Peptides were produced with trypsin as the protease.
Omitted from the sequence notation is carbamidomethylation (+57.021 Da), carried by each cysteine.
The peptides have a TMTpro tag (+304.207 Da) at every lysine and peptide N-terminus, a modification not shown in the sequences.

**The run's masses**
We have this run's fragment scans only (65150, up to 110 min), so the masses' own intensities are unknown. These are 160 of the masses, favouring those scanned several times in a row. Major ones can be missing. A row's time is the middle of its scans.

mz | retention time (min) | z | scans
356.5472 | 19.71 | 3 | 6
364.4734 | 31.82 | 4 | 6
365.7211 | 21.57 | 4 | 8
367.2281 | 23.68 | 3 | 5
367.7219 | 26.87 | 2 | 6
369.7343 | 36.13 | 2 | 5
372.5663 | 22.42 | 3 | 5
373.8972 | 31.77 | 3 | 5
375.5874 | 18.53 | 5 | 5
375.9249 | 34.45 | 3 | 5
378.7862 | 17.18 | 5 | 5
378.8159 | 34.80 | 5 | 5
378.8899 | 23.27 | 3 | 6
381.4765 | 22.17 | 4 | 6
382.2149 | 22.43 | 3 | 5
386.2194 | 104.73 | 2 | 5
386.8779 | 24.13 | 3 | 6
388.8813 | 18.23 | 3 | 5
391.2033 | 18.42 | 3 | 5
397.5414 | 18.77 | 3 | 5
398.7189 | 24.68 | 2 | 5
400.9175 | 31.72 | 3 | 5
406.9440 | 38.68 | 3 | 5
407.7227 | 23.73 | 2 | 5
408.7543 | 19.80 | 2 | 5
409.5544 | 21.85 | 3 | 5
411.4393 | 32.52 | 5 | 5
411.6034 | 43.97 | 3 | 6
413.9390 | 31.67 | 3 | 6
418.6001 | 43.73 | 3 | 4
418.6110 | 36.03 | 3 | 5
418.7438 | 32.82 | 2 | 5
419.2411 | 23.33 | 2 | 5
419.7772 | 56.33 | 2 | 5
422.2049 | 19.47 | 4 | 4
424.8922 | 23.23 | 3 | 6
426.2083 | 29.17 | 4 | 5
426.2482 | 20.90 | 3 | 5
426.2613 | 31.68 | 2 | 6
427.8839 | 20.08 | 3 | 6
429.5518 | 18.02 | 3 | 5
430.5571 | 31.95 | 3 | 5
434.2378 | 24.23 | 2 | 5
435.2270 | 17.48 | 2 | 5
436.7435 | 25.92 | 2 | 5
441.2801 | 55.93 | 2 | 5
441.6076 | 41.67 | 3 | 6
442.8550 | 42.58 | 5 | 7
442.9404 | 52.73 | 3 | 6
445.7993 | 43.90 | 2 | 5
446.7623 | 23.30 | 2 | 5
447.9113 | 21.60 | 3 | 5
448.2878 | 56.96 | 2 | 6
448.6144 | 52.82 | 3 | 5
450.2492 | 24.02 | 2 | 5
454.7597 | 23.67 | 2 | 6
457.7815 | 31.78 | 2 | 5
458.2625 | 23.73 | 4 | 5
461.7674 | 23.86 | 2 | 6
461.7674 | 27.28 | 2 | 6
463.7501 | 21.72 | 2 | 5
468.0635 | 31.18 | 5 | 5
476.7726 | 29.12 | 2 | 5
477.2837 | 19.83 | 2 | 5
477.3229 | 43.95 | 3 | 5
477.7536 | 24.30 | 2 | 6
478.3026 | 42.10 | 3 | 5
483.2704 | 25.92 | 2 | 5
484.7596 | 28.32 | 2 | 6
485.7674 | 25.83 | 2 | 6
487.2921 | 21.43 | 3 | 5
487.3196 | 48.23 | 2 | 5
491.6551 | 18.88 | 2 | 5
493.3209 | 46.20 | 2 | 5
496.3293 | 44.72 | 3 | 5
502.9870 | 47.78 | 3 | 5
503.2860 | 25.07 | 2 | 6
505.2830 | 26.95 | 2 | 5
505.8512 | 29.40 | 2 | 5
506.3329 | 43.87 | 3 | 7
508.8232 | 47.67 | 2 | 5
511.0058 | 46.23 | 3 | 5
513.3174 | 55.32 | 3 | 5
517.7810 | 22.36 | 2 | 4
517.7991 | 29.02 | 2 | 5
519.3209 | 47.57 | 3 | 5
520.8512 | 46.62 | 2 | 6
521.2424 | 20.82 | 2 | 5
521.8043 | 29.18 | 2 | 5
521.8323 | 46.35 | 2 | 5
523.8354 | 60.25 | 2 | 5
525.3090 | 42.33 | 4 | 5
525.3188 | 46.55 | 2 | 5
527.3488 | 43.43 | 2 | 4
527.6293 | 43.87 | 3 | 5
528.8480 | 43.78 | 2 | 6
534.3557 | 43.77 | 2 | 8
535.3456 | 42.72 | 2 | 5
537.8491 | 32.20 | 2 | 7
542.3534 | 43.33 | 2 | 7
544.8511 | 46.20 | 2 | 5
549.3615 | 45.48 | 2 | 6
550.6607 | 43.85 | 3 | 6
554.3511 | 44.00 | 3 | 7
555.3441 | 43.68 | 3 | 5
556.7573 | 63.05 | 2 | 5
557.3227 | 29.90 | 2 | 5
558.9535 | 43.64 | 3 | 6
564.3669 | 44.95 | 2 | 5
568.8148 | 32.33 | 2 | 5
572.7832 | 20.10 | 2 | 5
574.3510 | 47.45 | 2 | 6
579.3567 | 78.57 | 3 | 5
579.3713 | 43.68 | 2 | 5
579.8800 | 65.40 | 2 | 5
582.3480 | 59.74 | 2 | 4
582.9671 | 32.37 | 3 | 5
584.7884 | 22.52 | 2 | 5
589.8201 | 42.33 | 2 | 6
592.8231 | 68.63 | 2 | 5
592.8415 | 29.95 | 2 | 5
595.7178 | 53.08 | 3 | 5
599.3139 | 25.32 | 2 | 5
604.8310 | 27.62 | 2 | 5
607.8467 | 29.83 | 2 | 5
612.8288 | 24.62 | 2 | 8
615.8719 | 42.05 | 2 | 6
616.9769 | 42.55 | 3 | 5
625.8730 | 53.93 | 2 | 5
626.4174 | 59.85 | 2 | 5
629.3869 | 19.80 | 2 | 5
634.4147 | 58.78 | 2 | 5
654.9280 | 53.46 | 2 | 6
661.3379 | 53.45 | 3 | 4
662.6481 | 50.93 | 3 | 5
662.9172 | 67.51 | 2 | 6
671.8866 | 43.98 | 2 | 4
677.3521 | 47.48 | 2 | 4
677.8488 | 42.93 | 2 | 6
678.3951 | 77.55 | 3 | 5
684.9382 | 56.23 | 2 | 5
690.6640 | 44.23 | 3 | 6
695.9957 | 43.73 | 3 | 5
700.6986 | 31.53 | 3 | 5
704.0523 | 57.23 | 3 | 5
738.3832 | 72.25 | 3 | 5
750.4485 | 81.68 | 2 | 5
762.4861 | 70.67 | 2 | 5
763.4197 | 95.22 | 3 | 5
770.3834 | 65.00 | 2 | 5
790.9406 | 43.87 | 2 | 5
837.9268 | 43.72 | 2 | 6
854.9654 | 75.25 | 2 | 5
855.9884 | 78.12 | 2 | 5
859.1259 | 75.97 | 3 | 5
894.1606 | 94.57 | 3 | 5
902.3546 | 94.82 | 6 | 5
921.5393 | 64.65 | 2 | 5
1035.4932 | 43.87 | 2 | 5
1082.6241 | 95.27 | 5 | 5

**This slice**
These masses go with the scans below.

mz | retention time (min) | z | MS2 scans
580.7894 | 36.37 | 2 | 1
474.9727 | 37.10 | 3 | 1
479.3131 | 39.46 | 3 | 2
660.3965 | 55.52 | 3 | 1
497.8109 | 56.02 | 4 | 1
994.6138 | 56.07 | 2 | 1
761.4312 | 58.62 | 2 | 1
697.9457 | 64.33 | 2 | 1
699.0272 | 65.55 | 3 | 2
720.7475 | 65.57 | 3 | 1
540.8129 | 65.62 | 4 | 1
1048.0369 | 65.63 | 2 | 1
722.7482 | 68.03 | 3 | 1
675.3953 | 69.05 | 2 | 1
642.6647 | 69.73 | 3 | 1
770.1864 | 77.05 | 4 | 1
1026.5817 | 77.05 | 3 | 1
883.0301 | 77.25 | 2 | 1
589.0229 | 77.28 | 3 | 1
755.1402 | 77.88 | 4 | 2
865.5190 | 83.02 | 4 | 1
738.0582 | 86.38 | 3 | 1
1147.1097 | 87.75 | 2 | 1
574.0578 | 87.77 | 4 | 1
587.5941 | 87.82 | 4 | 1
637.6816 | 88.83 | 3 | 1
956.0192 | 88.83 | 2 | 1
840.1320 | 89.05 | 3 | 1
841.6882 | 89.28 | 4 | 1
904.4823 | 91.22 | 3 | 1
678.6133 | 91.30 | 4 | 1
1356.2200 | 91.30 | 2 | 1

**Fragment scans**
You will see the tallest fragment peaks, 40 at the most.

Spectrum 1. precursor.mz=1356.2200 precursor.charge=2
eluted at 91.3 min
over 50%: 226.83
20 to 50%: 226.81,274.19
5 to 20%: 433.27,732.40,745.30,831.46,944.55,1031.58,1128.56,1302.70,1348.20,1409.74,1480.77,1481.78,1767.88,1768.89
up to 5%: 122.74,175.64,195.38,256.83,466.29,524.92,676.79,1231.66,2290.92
Annotated peaks: 274.19 -> y2, 944.55 -> b7, 732.40 -> b5, 831.46 -> b6, 433.27 -> b1, 1481.78 -> y14 13C, 1031.58 -> b8, 1768.89 -> y17 13C, 1409.74 -> y13, 1480.77 -> y14, 1302.70 -> b11, 1767.88 -> y17, 1128.56 -> y10, 1231.66 -> b10
Putative IDs:
#1 QGGGQVISAEAPLASLFGYATDVR (0.90)

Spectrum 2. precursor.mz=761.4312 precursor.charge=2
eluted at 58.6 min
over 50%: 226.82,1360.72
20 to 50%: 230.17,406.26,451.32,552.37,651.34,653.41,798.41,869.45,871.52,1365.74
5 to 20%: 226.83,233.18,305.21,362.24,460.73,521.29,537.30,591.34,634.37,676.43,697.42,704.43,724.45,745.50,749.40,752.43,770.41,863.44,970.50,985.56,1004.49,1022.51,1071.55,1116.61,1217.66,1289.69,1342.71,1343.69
Annotated peaks: 451.32 -> y1, 653.41 -> y3, 651.34 -> b3, 406.26 -> b1, 798.41 -> b4, 869.45 -> b5, 552.37 -> y2, 871.52 -> y5, 724.45 -> y4, 305.21 -> whole tag, 970.50 -> b6, 752.43 -> prec-H2O++, 1116.61 -> y7, 537.30 -> b2, 1071.55 -> b7, 985.56 -> y6, 770.41 -> a4
Putative IDs:
#1 TMNFATTK (0.99)

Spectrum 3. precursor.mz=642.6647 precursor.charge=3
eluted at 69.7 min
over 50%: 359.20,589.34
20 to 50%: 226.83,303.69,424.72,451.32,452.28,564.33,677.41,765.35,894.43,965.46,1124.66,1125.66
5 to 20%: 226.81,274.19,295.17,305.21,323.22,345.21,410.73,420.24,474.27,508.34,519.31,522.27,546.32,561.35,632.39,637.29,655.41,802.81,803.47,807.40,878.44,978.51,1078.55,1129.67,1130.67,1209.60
Annotated peaks: 359.20 -> b3++, 589.34 -> b2, 452.28 -> b1, 965.46 -> y9, 424.72 -> b4++, 894.43 -> y8, 1078.55 -> y10, 274.19 -> y2, 305.21 -> whole tag, 1209.60 -> y11, 295.17 -> b2++, 807.40 -> y7, 561.35 -> a2, 474.27 -> y4
Putative IDs:
#1 FHQMLASGFEAEVR (0.99)

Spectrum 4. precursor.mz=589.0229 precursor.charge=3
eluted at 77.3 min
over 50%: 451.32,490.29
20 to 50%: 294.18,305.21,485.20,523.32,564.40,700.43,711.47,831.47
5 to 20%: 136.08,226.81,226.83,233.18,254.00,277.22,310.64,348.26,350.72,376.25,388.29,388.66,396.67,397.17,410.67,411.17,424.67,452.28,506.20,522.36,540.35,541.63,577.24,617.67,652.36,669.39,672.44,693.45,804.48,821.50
Annotated peaks: 451.32 -> y1, 490.29 -> b2, 564.40 -> y2, 700.43 -> b4, 305.21 -> whole tag, 831.47 -> b5, 693.45 -> y3, 804.48 -> y4-NH3, 821.50 -> y4, 348.26 -> a1, 672.44 -> a4, 376.25 -> b1
Putative IDs:
#1 ANPLMLQEIK (0.99)

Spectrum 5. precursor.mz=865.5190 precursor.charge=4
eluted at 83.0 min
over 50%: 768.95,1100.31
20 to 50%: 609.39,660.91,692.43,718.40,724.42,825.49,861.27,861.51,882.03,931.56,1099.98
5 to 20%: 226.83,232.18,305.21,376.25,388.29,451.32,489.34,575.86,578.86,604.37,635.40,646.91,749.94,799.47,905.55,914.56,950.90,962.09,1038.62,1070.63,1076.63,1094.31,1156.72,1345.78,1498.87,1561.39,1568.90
Annotated peaks: 768.95 -> b9++, 609.39 -> y3, 882.03 -> b11++, 825.49 -> b10++, 692.43 -> y7++, 724.42 -> y4, 718.40 -> b4, 931.56 -> b12++, 660.91 -> b7++, 861.51 -> prec-NH3++++ 13C, 861.27 -> prec-NH3++++, 451.32 -> y1, 1038.62 -> b14++, 604.37 -> b6++, 376.25 -> b1, 799.47 -> y9++, 305.21 -> whole tag, 914.56 -> y17+++, 749.94 -> y8++, 578.86 -> y5++, 962.09 -> y12++, 575.86 -> b5++, 905.55 -> y11++, 1156.72 -> y5, 950.90 -> b18+++, 1498.87 -> y8, 489.34 -> b2, 635.40 -> y6++
Putative IDs:
#1 ALNDKGITDILVVDNLKDGTK (0.99)

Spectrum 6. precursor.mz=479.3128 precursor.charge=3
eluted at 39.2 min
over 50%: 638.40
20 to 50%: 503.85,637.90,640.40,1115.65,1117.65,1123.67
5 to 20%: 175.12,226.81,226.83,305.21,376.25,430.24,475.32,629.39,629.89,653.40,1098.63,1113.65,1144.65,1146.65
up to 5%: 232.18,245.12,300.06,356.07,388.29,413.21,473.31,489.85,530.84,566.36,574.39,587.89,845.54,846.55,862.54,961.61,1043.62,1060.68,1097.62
Annotated peaks: 503.85 -> b4++, 430.24 -> y4, 475.32 -> b2, 175.12 -> y1, 376.25 -> b1, 305.21 -> whole tag, 413.21 -> y4-NH3, 574.39 -> b3, 961.61 -> y6, 530.84 -> y7++, 1060.68 -> y7, 862.54 -> y5, 587.89 -> b6++, 473.31 -> prec-H2O+++, 245.12 -> y2-NH3
Putative IDs:
#1 AVVKPASR (0.99)

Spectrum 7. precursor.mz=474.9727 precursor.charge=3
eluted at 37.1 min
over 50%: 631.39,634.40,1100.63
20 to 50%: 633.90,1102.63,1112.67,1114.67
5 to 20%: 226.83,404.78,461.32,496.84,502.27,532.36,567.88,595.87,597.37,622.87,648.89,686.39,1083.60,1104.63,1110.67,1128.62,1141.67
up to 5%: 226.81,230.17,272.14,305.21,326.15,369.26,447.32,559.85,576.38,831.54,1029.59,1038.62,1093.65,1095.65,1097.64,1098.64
Annotated peaks: 496.84 -> b4++, 532.36 -> b5++, 686.39 -> y7, 567.88 -> b6++, 502.27 -> y5, 461.32 -> b3++, 404.78 -> b2++, 369.26 -> b1++, 272.14 -> y2-NH3, 305.21 -> whole tag
Putative IDs:
#1 KAIAAANR (0.99)

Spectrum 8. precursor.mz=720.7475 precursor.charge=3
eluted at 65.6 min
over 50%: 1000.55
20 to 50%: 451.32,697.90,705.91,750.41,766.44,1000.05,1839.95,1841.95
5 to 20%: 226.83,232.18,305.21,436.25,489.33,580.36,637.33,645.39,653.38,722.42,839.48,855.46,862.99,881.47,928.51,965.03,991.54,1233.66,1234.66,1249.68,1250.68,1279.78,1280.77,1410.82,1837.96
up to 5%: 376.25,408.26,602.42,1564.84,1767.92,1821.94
Annotated peaks: 750.41 -> b5, 697.90 -> b8++, 766.44 -> y3, 705.91 -> y6++, 451.32 -> y1, 637.33 -> b4, 436.25 -> b1, 305.21 -> whole tag, 881.47 -> y4, 722.42 -> a5, 1279.78 -> b7, 580.36 -> y2, 862.99 -> y10++, 1410.82 -> y6, 855.46 -> b10++, 645.39 -> internal PKD, 408.26 -> a1
Putative IDs:
#1 MSGGLPKDWEK (0.99)

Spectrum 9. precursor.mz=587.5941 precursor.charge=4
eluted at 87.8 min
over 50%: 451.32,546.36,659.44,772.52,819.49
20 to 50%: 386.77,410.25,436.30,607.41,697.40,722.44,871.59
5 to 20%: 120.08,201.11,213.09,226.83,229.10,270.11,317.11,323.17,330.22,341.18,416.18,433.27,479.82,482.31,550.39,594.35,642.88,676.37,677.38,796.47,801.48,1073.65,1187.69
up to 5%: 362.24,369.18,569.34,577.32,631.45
Annotated peaks: 659.44 -> b4, 451.32 -> y1, 772.52 -> b5, 819.49 -> y5, 546.36 -> b3, 607.41 -> y3, 410.25 -> y5++, 871.59 -> b6, 722.44 -> y4, 433.27 -> b2, 270.11 -> internal PDG, 1187.69 -> b9, 229.10 -> internal PM, 317.11 -> internal SDN, 213.09 -> internal PD, 550.39 -> y2, 416.18 -> internal VSDN, 1073.65 -> b8, 801.48 -> y5-H2O, 201.11 -> internal PM-CO, 631.45 -> a4, 362.24 -> b1, 369.18 -> internal PDGV
Putative IDs:
#1 GALLLVSDNPMIPDGVK (0.99)

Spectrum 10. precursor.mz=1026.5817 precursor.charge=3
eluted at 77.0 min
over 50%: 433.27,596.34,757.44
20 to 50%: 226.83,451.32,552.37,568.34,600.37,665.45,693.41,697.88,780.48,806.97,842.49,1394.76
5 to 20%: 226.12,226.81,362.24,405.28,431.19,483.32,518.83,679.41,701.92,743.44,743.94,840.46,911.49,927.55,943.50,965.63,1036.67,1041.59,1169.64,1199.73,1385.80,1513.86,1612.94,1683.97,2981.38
Annotated peaks: 757.44 -> b7++, 806.97 -> b8++, 842.49 -> b9++, 1394.76 -> y9, 600.37 -> b5++, 693.41 -> b6++, 451.32 -> y1, 552.37 -> y2, 780.48 -> y4, 665.45 -> y3, 697.88 -> y9++, 1041.59 -> y6, 927.55 -> y5, 518.83 -> b4++, 1036.67 -> b4, 1199.73 -> b5, 1683.97 -> b9, 1169.64 -> y7, 1612.94 -> b8, 1513.86 -> b7, 965.63 -> b3, 1385.80 -> b6, 226.12 -> internal PQ, 483.32 -> b3++
Putative IDs:
#1 EKVAYWQVAPQQNFDLTK (0.99)

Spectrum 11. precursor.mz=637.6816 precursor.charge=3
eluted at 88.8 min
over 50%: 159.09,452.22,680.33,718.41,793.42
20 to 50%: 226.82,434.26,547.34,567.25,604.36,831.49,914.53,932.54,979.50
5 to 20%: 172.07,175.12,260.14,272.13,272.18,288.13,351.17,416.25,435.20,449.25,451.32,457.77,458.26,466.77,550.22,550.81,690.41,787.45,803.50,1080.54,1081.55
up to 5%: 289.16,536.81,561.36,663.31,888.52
Annotated peaks: 718.41 -> b4, 680.33 -> y5, 452.22 -> y3, 793.42 -> y6, 159.09 -> imm(W), 567.25 -> y4, 979.50 -> y7, 434.26 -> b1, 914.53 -> b6-H2O, 604.36 -> b3, 547.34 -> b2, 831.49 -> b5, 932.54 -> b6, 1081.55 -> y8 13C, 690.41 -> a4, 1080.54 -> y8, 175.12 -> y1, 272.13 -> y2-NH3, 288.13 -> internal TW, 435.20 -> y3-NH3, 803.50 -> a5, 260.14 -> internal TW-CO, 172.07 -> internal GN, 550.22 -> y4-NH3, 663.31 -> y5-NH3, 289.16 -> y2
Putative IDs:
#1 EIGNLTWILDYNR (0.99)

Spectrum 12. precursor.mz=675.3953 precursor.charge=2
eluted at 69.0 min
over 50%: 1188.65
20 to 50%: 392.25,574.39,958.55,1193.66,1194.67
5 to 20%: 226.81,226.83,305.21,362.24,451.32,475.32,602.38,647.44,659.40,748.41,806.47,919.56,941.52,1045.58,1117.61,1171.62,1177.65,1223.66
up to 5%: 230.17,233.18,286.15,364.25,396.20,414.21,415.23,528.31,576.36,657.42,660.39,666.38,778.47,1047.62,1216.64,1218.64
Annotated peaks: 958.55 -> y8, 392.25 -> b1, 574.39 -> a3, 806.47 -> b5, 919.56 -> b6, 659.40 -> b4, 305.21 -> whole tag, 748.41 -> y6, 941.52 -> y8-NH3, 602.38 -> b3, 364.25 -> a1, 286.15 -> y2-NH3, 414.21 -> y3-NH3, 415.23 -> internal PLGF, 528.31 -> internal PLGFI, 1047.62 -> b7
Putative IDs:
#1 SPLGFIQQR (0.99)

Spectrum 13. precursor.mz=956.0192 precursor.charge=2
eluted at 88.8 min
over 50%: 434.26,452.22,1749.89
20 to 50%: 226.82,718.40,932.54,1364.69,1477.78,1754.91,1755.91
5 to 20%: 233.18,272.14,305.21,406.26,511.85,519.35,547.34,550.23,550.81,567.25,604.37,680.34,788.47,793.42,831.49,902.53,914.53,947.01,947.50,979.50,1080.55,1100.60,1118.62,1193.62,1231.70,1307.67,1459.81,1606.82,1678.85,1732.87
Same neutral mass as scan 11, in a different charge state and at about the same time. The peaks in common include scan 11's b5, b6, y3, y4, y5, y6, y7 and y8.
Annotated peaks: 452.22 -> y3, 434.26 -> b1, 1364.69 -> y11, 1477.78 -> y12, 932.54 -> b6, 718.40 -> b4, 831.49 -> b5, 547.34 -> b2, 947.50 -> prec-NH3++, 567.25 -> y4, 680.34 -> y5, 1080.55 -> y8, 1118.62 -> b7, 793.42 -> y6, 914.53 -> b6-H2O, 979.50 -> y7, 1459.81 -> b10, 406.26 -> a1, 1193.62 -> y9, 305.21 -> whole tag, 604.37 -> b3, 1231.70 -> b8, 947.01 -> prec-H2O++, 1307.67 -> y10, 272.14 -> y2-NH3, 1100.60 -> b7-H2O, 519.35 -> a2, 550.23 -> y4-NH3
Putative IDs:
#1 EIGNLTWILDYNR (0.99)

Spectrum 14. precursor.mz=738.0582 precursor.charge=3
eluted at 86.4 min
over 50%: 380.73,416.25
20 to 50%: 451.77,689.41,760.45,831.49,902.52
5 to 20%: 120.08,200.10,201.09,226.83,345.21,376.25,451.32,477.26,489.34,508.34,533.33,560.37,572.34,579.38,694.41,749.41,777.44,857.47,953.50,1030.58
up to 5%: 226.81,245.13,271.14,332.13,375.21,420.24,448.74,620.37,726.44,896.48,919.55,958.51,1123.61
Annotated peaks: 749.41 -> b4, 953.50 -> b6, 508.34 -> y2, 376.25 -> b1, 694.41 -> y4, 451.32 -> y1, 579.38 -> y3, 120.08 -> imm(F), 857.47 -> y5, 620.37 -> b3, 896.48 -> b5, 1123.61 -> b8, 958.51 -> y6
Putative IDs:
#1 APFEFGLGMTYN(deam)AGK (0.99)

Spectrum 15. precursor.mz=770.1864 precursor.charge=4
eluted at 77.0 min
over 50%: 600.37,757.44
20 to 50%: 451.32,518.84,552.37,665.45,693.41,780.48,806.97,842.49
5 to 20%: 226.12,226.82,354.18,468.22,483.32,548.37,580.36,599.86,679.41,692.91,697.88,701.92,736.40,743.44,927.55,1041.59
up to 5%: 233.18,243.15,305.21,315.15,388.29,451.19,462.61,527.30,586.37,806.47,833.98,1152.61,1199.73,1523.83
The same neutral mass as scan 10, at another charge and at about the same time. Recurring here: that scan's b9++, y1, y2, y3, y4, y5, y6 and y9++.
Annotated peaks: 757.44 -> b7++, 600.37 -> b5++, 806.97 -> b8++, 552.37 -> y2, 842.49 -> b9++, 451.32 -> y1, 693.41 -> b6++, 518.84 -> b4++, 780.48 -> y4, 665.45 -> y3, 226.12 -> internal PQ, 354.18 -> internal PQQ, 927.55 -> y5, 468.22 -> internal PQQN, 483.32 -> b3++, 1041.59 -> y6, 697.88 -> y9++, 1199.73 -> b5, 315.15 -> internal WQ, 305.21 -> whole tag, 1152.61 -> y7-NH3, 833.98 -> b9-NH3++
Putative IDs:
#1 EKVAYWQVAPQQNFDLTK (0.99)

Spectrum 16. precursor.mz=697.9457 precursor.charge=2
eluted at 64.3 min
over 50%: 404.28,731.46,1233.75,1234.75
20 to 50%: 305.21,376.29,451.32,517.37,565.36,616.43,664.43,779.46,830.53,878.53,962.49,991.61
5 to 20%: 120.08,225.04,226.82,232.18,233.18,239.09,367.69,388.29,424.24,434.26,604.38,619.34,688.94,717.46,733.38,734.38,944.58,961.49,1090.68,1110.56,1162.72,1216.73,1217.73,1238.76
Annotated peaks: 404.28 -> b1, 731.46 -> b4, 517.37 -> b2, 664.43 -> y3, 779.46 -> y4, 991.61 -> y6, 616.43 -> b3, 305.21 -> whole tag, 565.36 -> y2, 451.32 -> y1, 376.29 -> a1, 830.53 -> b5, 878.53 -> y5, 944.58 -> b6, 688.94 -> prec-H2O++
Putative IDs:
#1 VLVDVNK (0.99)

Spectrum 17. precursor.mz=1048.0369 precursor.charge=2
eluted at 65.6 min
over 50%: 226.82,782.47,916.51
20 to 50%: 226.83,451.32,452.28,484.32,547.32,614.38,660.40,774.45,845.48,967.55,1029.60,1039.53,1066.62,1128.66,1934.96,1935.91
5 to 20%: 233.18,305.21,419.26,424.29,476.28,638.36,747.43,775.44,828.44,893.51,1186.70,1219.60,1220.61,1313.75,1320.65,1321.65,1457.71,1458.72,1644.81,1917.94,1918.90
Annotated peaks: 452.28 -> b1, 484.32 -> y4, 1039.53 -> prec-NH3++, 305.21 -> whole tag, 638.36 -> b2, 1458.72 -> y13 13C, 1321.65 -> y12 13C, 424.29 -> a1, 1320.65 -> y12, 1457.71 -> y13, 747.43 -> a3, 1219.60 -> y11
Putative IDs:
#1 FWHTGNGYTNEPVLR (0.90)
Looks chimeric with: NGALNAAIVGQPAYK, 2+, precursor 1048.11. Ions: 451.32 -> y1, 476.28 -> b2, 547.32 -> b3, 614.38 -> y2, 660.40 -> b4, 774.45 -> b5, 782.47 -> y4, 845.48 -> b6, 916.51 -> b7, 967.55 -> y6, 1029.60 -> b8, 1066.62 -> y7, 1128.66 -> b9, 1313.75 -> b11

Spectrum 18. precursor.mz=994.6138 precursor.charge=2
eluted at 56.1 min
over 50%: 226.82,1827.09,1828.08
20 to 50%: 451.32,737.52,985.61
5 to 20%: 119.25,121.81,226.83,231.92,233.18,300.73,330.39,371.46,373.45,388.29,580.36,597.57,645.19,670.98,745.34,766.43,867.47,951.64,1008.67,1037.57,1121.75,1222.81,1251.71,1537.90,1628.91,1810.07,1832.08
Annotated peaks: 985.61 -> prec-H2O++, 737.52 -> b1, 451.32 -> y1, 1121.75 -> b5, 867.47 -> y5, 1251.71 -> y9, 766.43 -> y4, 580.36 -> y2, 1222.81 -> b6, 1037.57 -> y7, 951.64 -> b3, 1537.90 -> b9, 1008.67 -> b4
Putative IDs:
#1 KTLGLTGEEK (0.99)

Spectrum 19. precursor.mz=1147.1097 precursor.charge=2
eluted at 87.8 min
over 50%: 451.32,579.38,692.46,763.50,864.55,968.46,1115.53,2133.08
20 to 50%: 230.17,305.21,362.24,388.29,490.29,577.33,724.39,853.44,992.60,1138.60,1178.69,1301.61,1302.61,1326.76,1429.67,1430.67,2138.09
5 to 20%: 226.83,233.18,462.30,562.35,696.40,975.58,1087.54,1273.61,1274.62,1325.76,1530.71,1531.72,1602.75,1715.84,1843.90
Annotated peaks: 968.46 -> b6, 451.32 -> y1, 579.38 -> y2, 1115.53 -> b7, 692.46 -> y3, 763.50 -> y4, 864.55 -> y5, 1430.67 -> b9 13C, 1302.61 -> b8 13C, 490.29 -> b2, 853.44 -> b5, 1301.61 -> b8, 992.60 -> y6, 305.21 -> whole tag, 1138.60 -> prec-NH3++, 1326.76 -> y8 13C, 577.33 -> b3, 362.24 -> b1, 724.39 -> b4, 1429.67 -> b9, 1178.69 -> y7, 1531.72 -> b10 13C, 562.35 -> y2-NH3, 1325.76 -> y8, 1274.62 -> a8 13C, 696.40 -> a4, 462.30 -> a2, 1530.71 -> b10, 1087.54 -> a7, 1273.61 -> a8, 975.58 -> y6-NH3
Putative IDs:
#1 GQSFEDFWQTALQK (0.99)

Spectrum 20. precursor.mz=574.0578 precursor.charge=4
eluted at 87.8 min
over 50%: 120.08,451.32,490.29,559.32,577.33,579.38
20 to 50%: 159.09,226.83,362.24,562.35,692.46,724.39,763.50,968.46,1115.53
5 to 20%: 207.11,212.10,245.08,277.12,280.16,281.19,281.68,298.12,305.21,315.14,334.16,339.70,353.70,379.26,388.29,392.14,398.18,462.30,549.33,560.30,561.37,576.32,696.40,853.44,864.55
The same neutral mass as scan 19, at another charge and at about the same time. Recurring here: scan 19's b5, b6, b7, y1, y2, y3, y4 and y5.
Annotated peaks: 120.08 -> imm(F), 451.32 -> y1, 577.33 -> b3, 579.38 -> y2, 490.29 -> b2, 559.32 -> b3-H2O, 159.09 -> imm(W), 968.46 -> b6, 692.46 -> y3, 562.35 -> y2-NH3, 1115.53 -> b7, 362.24 -> b1, 724.39 -> b4, 763.50 -> y4, 549.33 -> a3, 864.55 -> y5, 315.14 -> internal WQ, 305.21 -> whole tag, 392.14 -> internal FED, 853.44 -> b5, 462.30 -> a2, 281.68 -> y2-NH3++, 696.40 -> a4, 561.37 -> y2-H2O, 245.08 -> internal ED, 334.16 -> internal FW, 560.30 -> b3-NH3, 277.12 -> internal FE
Putative IDs:
#1 GQSFEDFWQTALQK (0.99)

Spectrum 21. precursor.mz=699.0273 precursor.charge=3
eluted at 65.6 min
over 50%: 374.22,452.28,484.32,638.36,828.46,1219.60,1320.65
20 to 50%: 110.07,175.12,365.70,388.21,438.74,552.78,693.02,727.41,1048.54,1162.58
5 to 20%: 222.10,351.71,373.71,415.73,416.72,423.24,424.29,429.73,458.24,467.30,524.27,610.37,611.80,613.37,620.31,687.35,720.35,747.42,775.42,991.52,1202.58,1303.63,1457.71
Same neutral mass as scan 17, in a different charge state and at about the same time. Recurring here: scan 17's b1, b2, y4, y11, y12 and y13.
Annotated peaks: 1219.60 -> y11, 484.32 -> y4, 828.46 -> y7, 638.36 -> b2, 1320.65 -> y12, 452.28 -> b1, 1048.54 -> y9, 110.07 -> imm(H), 388.21 -> b3++, 693.02 -> prec-H2O+++, 727.41 -> y6, 552.78 -> b7++, 438.74 -> b4++, 1162.58 -> y10, 175.12 -> y1, 991.52 -> y8, 610.37 -> a2, 467.30 -> y4-NH3, 775.42 -> b3, 1202.58 -> y11-NH3, 424.29 -> a1, 524.27 -> b6++, 720.35 -> y13-H2O++, 429.73 -> b4-H2O++, 613.37 -> y5, 1303.63 -> y12-NH3, 458.24 -> b5-H2O++, 1457.71 -> y13, 747.42 -> a3
Putative IDs:
#1 FWHTGNGYTNEPVLR (0.99)

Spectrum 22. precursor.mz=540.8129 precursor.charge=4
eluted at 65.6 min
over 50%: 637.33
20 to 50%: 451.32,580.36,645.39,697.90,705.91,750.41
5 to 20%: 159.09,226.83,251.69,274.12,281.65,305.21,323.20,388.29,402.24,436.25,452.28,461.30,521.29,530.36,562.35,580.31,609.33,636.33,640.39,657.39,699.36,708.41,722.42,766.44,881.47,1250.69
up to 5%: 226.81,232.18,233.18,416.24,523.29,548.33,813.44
Same neutral mass as scan 8, in a different charge state and at about the same time. Recurring here: that scan's b4, b5, b8++, y1, y2, y3, y4 and y6++.
Annotated peaks: 637.33 -> b4, 451.32 -> y1, 580.36 -> y2, 645.39 -> internal PKD, 705.91 -> y6++, 750.41 -> b5, 697.90 -> b8++, 159.09 -> imm(W), 722.42 -> a5, 305.21 -> whole tag, 580.31 -> b3, 436.25 -> b1, 609.33 -> a4, 766.44 -> y3, 657.39 -> y5++, 530.36 -> internal PK, 640.39 -> b7++, 562.35 -> y2-H2O, 881.47 -> y4, 548.33 -> internal KD, 523.29 -> b2
Putative IDs:
#1 MSGGLPKDWEK (0.99)

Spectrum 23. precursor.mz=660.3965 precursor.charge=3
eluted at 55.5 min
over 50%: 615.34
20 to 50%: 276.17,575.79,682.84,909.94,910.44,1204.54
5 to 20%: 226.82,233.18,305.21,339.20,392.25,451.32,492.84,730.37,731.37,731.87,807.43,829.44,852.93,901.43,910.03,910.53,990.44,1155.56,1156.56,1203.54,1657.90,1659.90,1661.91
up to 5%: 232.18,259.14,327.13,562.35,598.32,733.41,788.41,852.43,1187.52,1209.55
Annotated peaks: 451.32 -> y1, 305.21 -> whole tag, 492.84 -> y3++, 392.25 -> b1, 733.41 -> b5
Putative IDs:
#1 SAGNVFDKTK (0.65)
#2 none of these (0.35)
Looks chimeric with: SERFPNDVDPIETR, 3+, precursor 660.34. Ions: 276.17 -> y2, 615.34 -> y5, 730.37 -> y6, 829.44 -> y7, 1155.56 -> y10

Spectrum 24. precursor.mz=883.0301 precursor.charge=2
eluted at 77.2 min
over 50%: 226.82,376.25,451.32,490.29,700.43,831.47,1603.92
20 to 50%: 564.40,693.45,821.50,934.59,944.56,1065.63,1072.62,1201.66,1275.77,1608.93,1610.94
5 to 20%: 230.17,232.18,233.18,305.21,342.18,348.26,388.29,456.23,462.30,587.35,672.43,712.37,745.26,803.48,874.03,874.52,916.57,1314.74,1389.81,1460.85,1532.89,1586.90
Same neutral mass as scan 4, in a different charge state and at about the same time. Recurring here: scan 4's b1, b2, b4, b5, y1, y2, y3 and y4.
Annotated peaks: 490.29 -> b2, 451.32 -> y1, 831.47 -> b5, 700.43 -> b4, 376.25 -> b1, 1275.77 -> y8, 821.50 -> y4, 564.40 -> y2, 934.59 -> y5, 1065.63 -> y6, 693.45 -> y3, 944.56 -> b6, 1201.66 -> b8, 1072.62 -> b7, 305.21 -> whole tag, 803.48 -> a5, 672.43 -> a4, 1314.74 -> b9, 348.26 -> a1, 462.30 -> a2, 587.35 -> b3, 874.52 -> prec-NH3++, 712.37 -> internal PLMLQE, 1389.81 -> y9, 874.03 -> prec-H2O++, 456.23 -> internal NPLM, 342.18 -> internal PLM, 916.57 -> y5-H2O
Putative IDs:
#1 ANPLMLQEIK (0.99)

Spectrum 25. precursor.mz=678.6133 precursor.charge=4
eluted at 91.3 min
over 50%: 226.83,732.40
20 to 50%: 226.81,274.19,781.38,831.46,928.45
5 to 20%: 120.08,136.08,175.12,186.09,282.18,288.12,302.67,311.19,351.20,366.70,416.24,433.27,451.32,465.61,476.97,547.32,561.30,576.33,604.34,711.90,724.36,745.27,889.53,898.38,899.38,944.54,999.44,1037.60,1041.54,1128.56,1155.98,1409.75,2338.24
Same neutral mass as scan 1, at another charge and at about the same time. Recurring here: that scan's b1, b5, b6, b7, y2, y10 and y13.
Annotated peaks: 732.40 -> b5, 831.46 -> b6, 274.19 -> y2, 928.45 -> y8, 781.38 -> y7, 120.08 -> imm(F), 282.18 -> internal APL, 944.54 -> b7, 724.36 -> y6, 547.32 -> b3, 561.30 -> y5, 604.34 -> b4, 1409.75 -> y13, 1128.56 -> y10, 175.12 -> y1, 186.09 -> internal GQ, 288.12 -> internal SAE, 433.27 -> b1, 1041.54 -> y9, 136.08 -> imm(Y)
Putative IDs:
#1 QGGGQVISAEAPLASLFGYATDVR (0.99)

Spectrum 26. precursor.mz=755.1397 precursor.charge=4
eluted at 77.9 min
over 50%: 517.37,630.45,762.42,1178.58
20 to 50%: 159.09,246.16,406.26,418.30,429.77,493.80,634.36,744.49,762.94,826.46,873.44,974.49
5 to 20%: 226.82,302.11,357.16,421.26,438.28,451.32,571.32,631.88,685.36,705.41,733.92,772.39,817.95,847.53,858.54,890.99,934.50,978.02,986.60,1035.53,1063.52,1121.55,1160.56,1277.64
Annotated peaks: 406.26 -> b1, 634.36 -> b3, 826.46 -> y12++, 159.09 -> imm(W), 631.88 -> y8++, 733.92 -> y10++, 978.02 -> y15++, 451.32 -> y1, 934.50 -> y14++, 817.95 -> y12-NH3++, 890.99 -> y13++, 705.41 -> y9++, 847.53 -> y4, 357.16 -> internal PMQ, 1063.52 -> b6, 1035.53 -> y16++, 302.11 -> internal WD
Putative IDs:
#1 TPMQWDSSEQGGFTTGRPWLK (0.99)

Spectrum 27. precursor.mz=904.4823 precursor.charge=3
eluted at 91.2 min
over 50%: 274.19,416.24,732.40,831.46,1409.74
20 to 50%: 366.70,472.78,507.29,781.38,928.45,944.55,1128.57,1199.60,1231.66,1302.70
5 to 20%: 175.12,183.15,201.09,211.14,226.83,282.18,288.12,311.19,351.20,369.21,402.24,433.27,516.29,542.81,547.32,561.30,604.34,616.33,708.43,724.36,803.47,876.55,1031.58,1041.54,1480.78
Same neutral mass as scan 1, at another charge and at about the same time. Recurring here: scan 1's b7, b8, b10, b11, y2, y10, y13 and y14.
Annotated peaks: 732.40 -> b5, 831.46 -> b6, 1409.74 -> y13, 274.19 -> y2, 944.55 -> b7, 928.45 -> y8, 781.38 -> y7, 1128.57 -> y10, 1302.70 -> b11, 1231.66 -> b10, 1199.60 -> y11, 282.18 -> internal APL, 433.27 -> b1, 288.12 -> internal SAE, 211.14 -> internal PL, 183.15 -> internal PL-CO, 1031.58 -> b8, 1041.54 -> y9, 1480.78 -> y14, 547.32 -> b3, 604.34 -> b4, 724.36 -> y6, 369.21 -> internal PLAS, 803.47 -> a6, 201.09 -> internal AE, 175.12 -> y1, 561.30 -> y5
Putative IDs:
#1 QGGGQVISAEAPLASLFGYATDVR (0.99)

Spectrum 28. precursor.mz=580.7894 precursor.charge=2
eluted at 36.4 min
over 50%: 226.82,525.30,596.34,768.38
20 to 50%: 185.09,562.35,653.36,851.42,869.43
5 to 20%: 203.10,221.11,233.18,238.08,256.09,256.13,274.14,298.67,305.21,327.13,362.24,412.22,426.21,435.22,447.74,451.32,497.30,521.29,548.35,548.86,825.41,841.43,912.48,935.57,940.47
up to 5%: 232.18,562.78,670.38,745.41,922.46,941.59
Annotated peaks: 768.38 -> b5, 525.30 -> b2, 596.34 -> b3, 869.43 -> b6, 653.36 -> b4, 851.42 -> b6-H2O, 221.11 -> y2, 203.10 -> y2-H2O, 940.47 -> b7, 305.21 -> whole tag, 497.30 -> a2, 274.14 -> y3-H2O, 362.24 -> b1, 912.48 -> a7, 841.43 -> a6, 922.46 -> b7-H2O
Putative IDs:
#1 GYAGDTATT (0.99)

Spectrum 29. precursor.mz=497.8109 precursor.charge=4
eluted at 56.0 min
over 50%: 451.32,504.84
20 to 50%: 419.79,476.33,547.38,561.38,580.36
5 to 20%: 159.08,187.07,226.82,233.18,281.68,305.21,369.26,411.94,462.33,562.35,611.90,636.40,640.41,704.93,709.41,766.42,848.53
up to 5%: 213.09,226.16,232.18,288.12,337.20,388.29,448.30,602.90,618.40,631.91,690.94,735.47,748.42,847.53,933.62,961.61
The same neutral mass as scan 18, in a different charge state and at about the same time. Recurring here: that scan's y1, y2 and y4.
Annotated peaks: 504.84 -> b4++, 451.32 -> y1, 561.38 -> b5++, 580.36 -> y2, 419.79 -> b2++, 476.33 -> b3++, 640.41 -> b7++, 611.90 -> b6++, 281.68 -> y2-H2O++, 562.35 -> y2-H2O, 305.21 -> whole tag, 369.26 -> b1++, 766.42 -> y4, 187.07 -> internal GE, 159.08 -> internal TG, 704.93 -> b8++, 709.41 -> y3, 226.16 -> y1++, 748.42 -> y4-H2O, 602.90 -> b6-H2O++, 288.12 -> internal TGE
Putative IDs:
#1 KTLGLTGEEK (0.99)

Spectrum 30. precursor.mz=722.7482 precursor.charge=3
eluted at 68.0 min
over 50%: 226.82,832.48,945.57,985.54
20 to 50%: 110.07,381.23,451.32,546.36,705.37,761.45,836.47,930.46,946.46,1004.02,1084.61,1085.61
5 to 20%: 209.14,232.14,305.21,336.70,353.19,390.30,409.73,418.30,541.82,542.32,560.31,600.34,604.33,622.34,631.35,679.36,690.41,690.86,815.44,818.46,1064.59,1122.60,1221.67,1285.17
Annotated peaks: 985.54 -> y9, 832.48 -> b6, 945.57 -> b7, 110.07 -> imm(H), 761.45 -> b5, 1085.61 -> y10 13C, 1084.61 -> y10, 1221.67 -> y11, 305.21 -> whole tag, 690.41 -> b4, 600.34 -> y5, 541.82 -> b8++, 815.44 -> y7
Putative IDs:
#1 NLSAAALHVGLSQPQLSR (0.85)
#2 none of these (0.15)
Looks chimeric with: DTTTIIDGVGEESAIQGR, 3+, precursor 722.71. Ions: 232.14 -> y2, 622.34 -> b3, 631.35 -> y6, 836.47 -> b5, 946.46 -> y9

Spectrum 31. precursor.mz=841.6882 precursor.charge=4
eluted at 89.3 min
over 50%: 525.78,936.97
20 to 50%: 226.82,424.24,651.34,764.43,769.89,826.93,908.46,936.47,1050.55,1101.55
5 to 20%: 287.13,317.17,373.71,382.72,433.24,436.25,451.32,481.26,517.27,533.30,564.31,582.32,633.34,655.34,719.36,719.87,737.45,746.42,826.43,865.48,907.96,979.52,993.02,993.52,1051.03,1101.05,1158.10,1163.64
Annotated peaks: 936.97 -> y14++ 13C, 936.47 -> y14++, 1101.55 -> y17++ 13C, 651.34 -> b3, 764.43 -> b4, 1050.55 -> b7, 769.89 -> y11++, 826.93 -> y12++ 13C, 908.46 -> y13++ 13C, 993.52 -> y15++ 13C, 826.43 -> y12++, 633.34 -> b3-H2O, 1101.05 -> y17++, 564.31 -> b2, 451.32 -> y1, 865.48 -> b5, 993.02 -> y15++, 737.45 -> y4, 907.96 -> y13++, 979.52 -> b6, 533.30 -> y7++, 436.25 -> b1, 719.87 -> y10++ 13C, 746.42 -> b4-H2O, 287.13 -> internal TNA, 719.36 -> y10++, 1163.64 -> b8, 655.34 -> y9++
Putative IDs:
#1 MQSITNALTDLGYLTQEDRGDGTQK (0.99)

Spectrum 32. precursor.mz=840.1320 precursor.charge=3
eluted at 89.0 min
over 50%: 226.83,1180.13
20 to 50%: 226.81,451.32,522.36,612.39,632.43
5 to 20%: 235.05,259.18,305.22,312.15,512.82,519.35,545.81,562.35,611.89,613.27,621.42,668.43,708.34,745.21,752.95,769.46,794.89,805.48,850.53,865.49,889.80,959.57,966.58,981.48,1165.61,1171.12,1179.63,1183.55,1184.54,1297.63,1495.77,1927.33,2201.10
Annotated peaks: 512.82 -> b4++, 562.35 -> b5++, 981.48 -> y9, 611.89 -> b6++, 1183.55 -> y11, 305.22 -> whole tag, 668.43 -> b7++, 769.46 -> b9++
Putative IDs:
#1 TAKDVVISDALTFMAGDR (0.80)
#2 none of these (0.20)

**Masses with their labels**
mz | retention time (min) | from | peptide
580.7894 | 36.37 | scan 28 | GYAGDTATT
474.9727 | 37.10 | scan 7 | KAIAAANR
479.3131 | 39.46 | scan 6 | AVVKPASR
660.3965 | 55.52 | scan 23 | SAGNVFDKTK (uncertain)
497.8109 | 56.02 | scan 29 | KTLGLTGEEK
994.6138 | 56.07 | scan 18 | KTLGLTGEEK
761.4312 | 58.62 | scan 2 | TMNFATTK
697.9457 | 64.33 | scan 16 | VLVDVNK
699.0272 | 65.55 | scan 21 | FWHTGNGYTNEPVLR
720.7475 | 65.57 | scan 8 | MSGGLPKDWEK
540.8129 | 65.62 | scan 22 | MSGGLPKDWEK
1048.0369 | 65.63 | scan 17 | FWHTGNGYTNEPVLR
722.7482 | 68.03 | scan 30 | NLSAAALHVGLSQPQLSR
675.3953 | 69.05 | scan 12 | SPLGFIQQR
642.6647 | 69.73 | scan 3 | FHQMLASGFEAEVR
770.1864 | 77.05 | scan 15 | EKVAYWQVAPQQNFDLTK
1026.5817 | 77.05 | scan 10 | EKVAYWQVAPQQNFDLTK
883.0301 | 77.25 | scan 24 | ANPLMLQEIK
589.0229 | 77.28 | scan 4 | ANPLMLQEIK
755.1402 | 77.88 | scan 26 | TPMQWDSSEQGGFTTGRPWLK
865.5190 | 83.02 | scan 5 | ALNDKGITDILVVDNLKDGTK
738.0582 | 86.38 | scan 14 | APFEFGLGMTYN(deam)AGK
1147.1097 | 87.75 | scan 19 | GQSFEDFWQTALQK
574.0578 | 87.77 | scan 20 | GQSFEDFWQTALQK
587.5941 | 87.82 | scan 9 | GALLLVSDNPMIPDGVK
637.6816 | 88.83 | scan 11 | EIGNLTWILDYNR
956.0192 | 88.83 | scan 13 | EIGNLTWILDYNR
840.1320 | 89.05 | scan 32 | TAKDVVISDALTFMAGDR (uncertain)
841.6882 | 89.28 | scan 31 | MQSITNALTDLGYLTQEDRGDGTQK
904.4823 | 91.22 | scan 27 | QGGGQVISAEAPLASLFGYATDVR
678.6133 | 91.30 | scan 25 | QGGGQVISAEAPLASLFGYATDVR
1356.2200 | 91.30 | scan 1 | QGGGQVISAEAPLASLFGYATDVR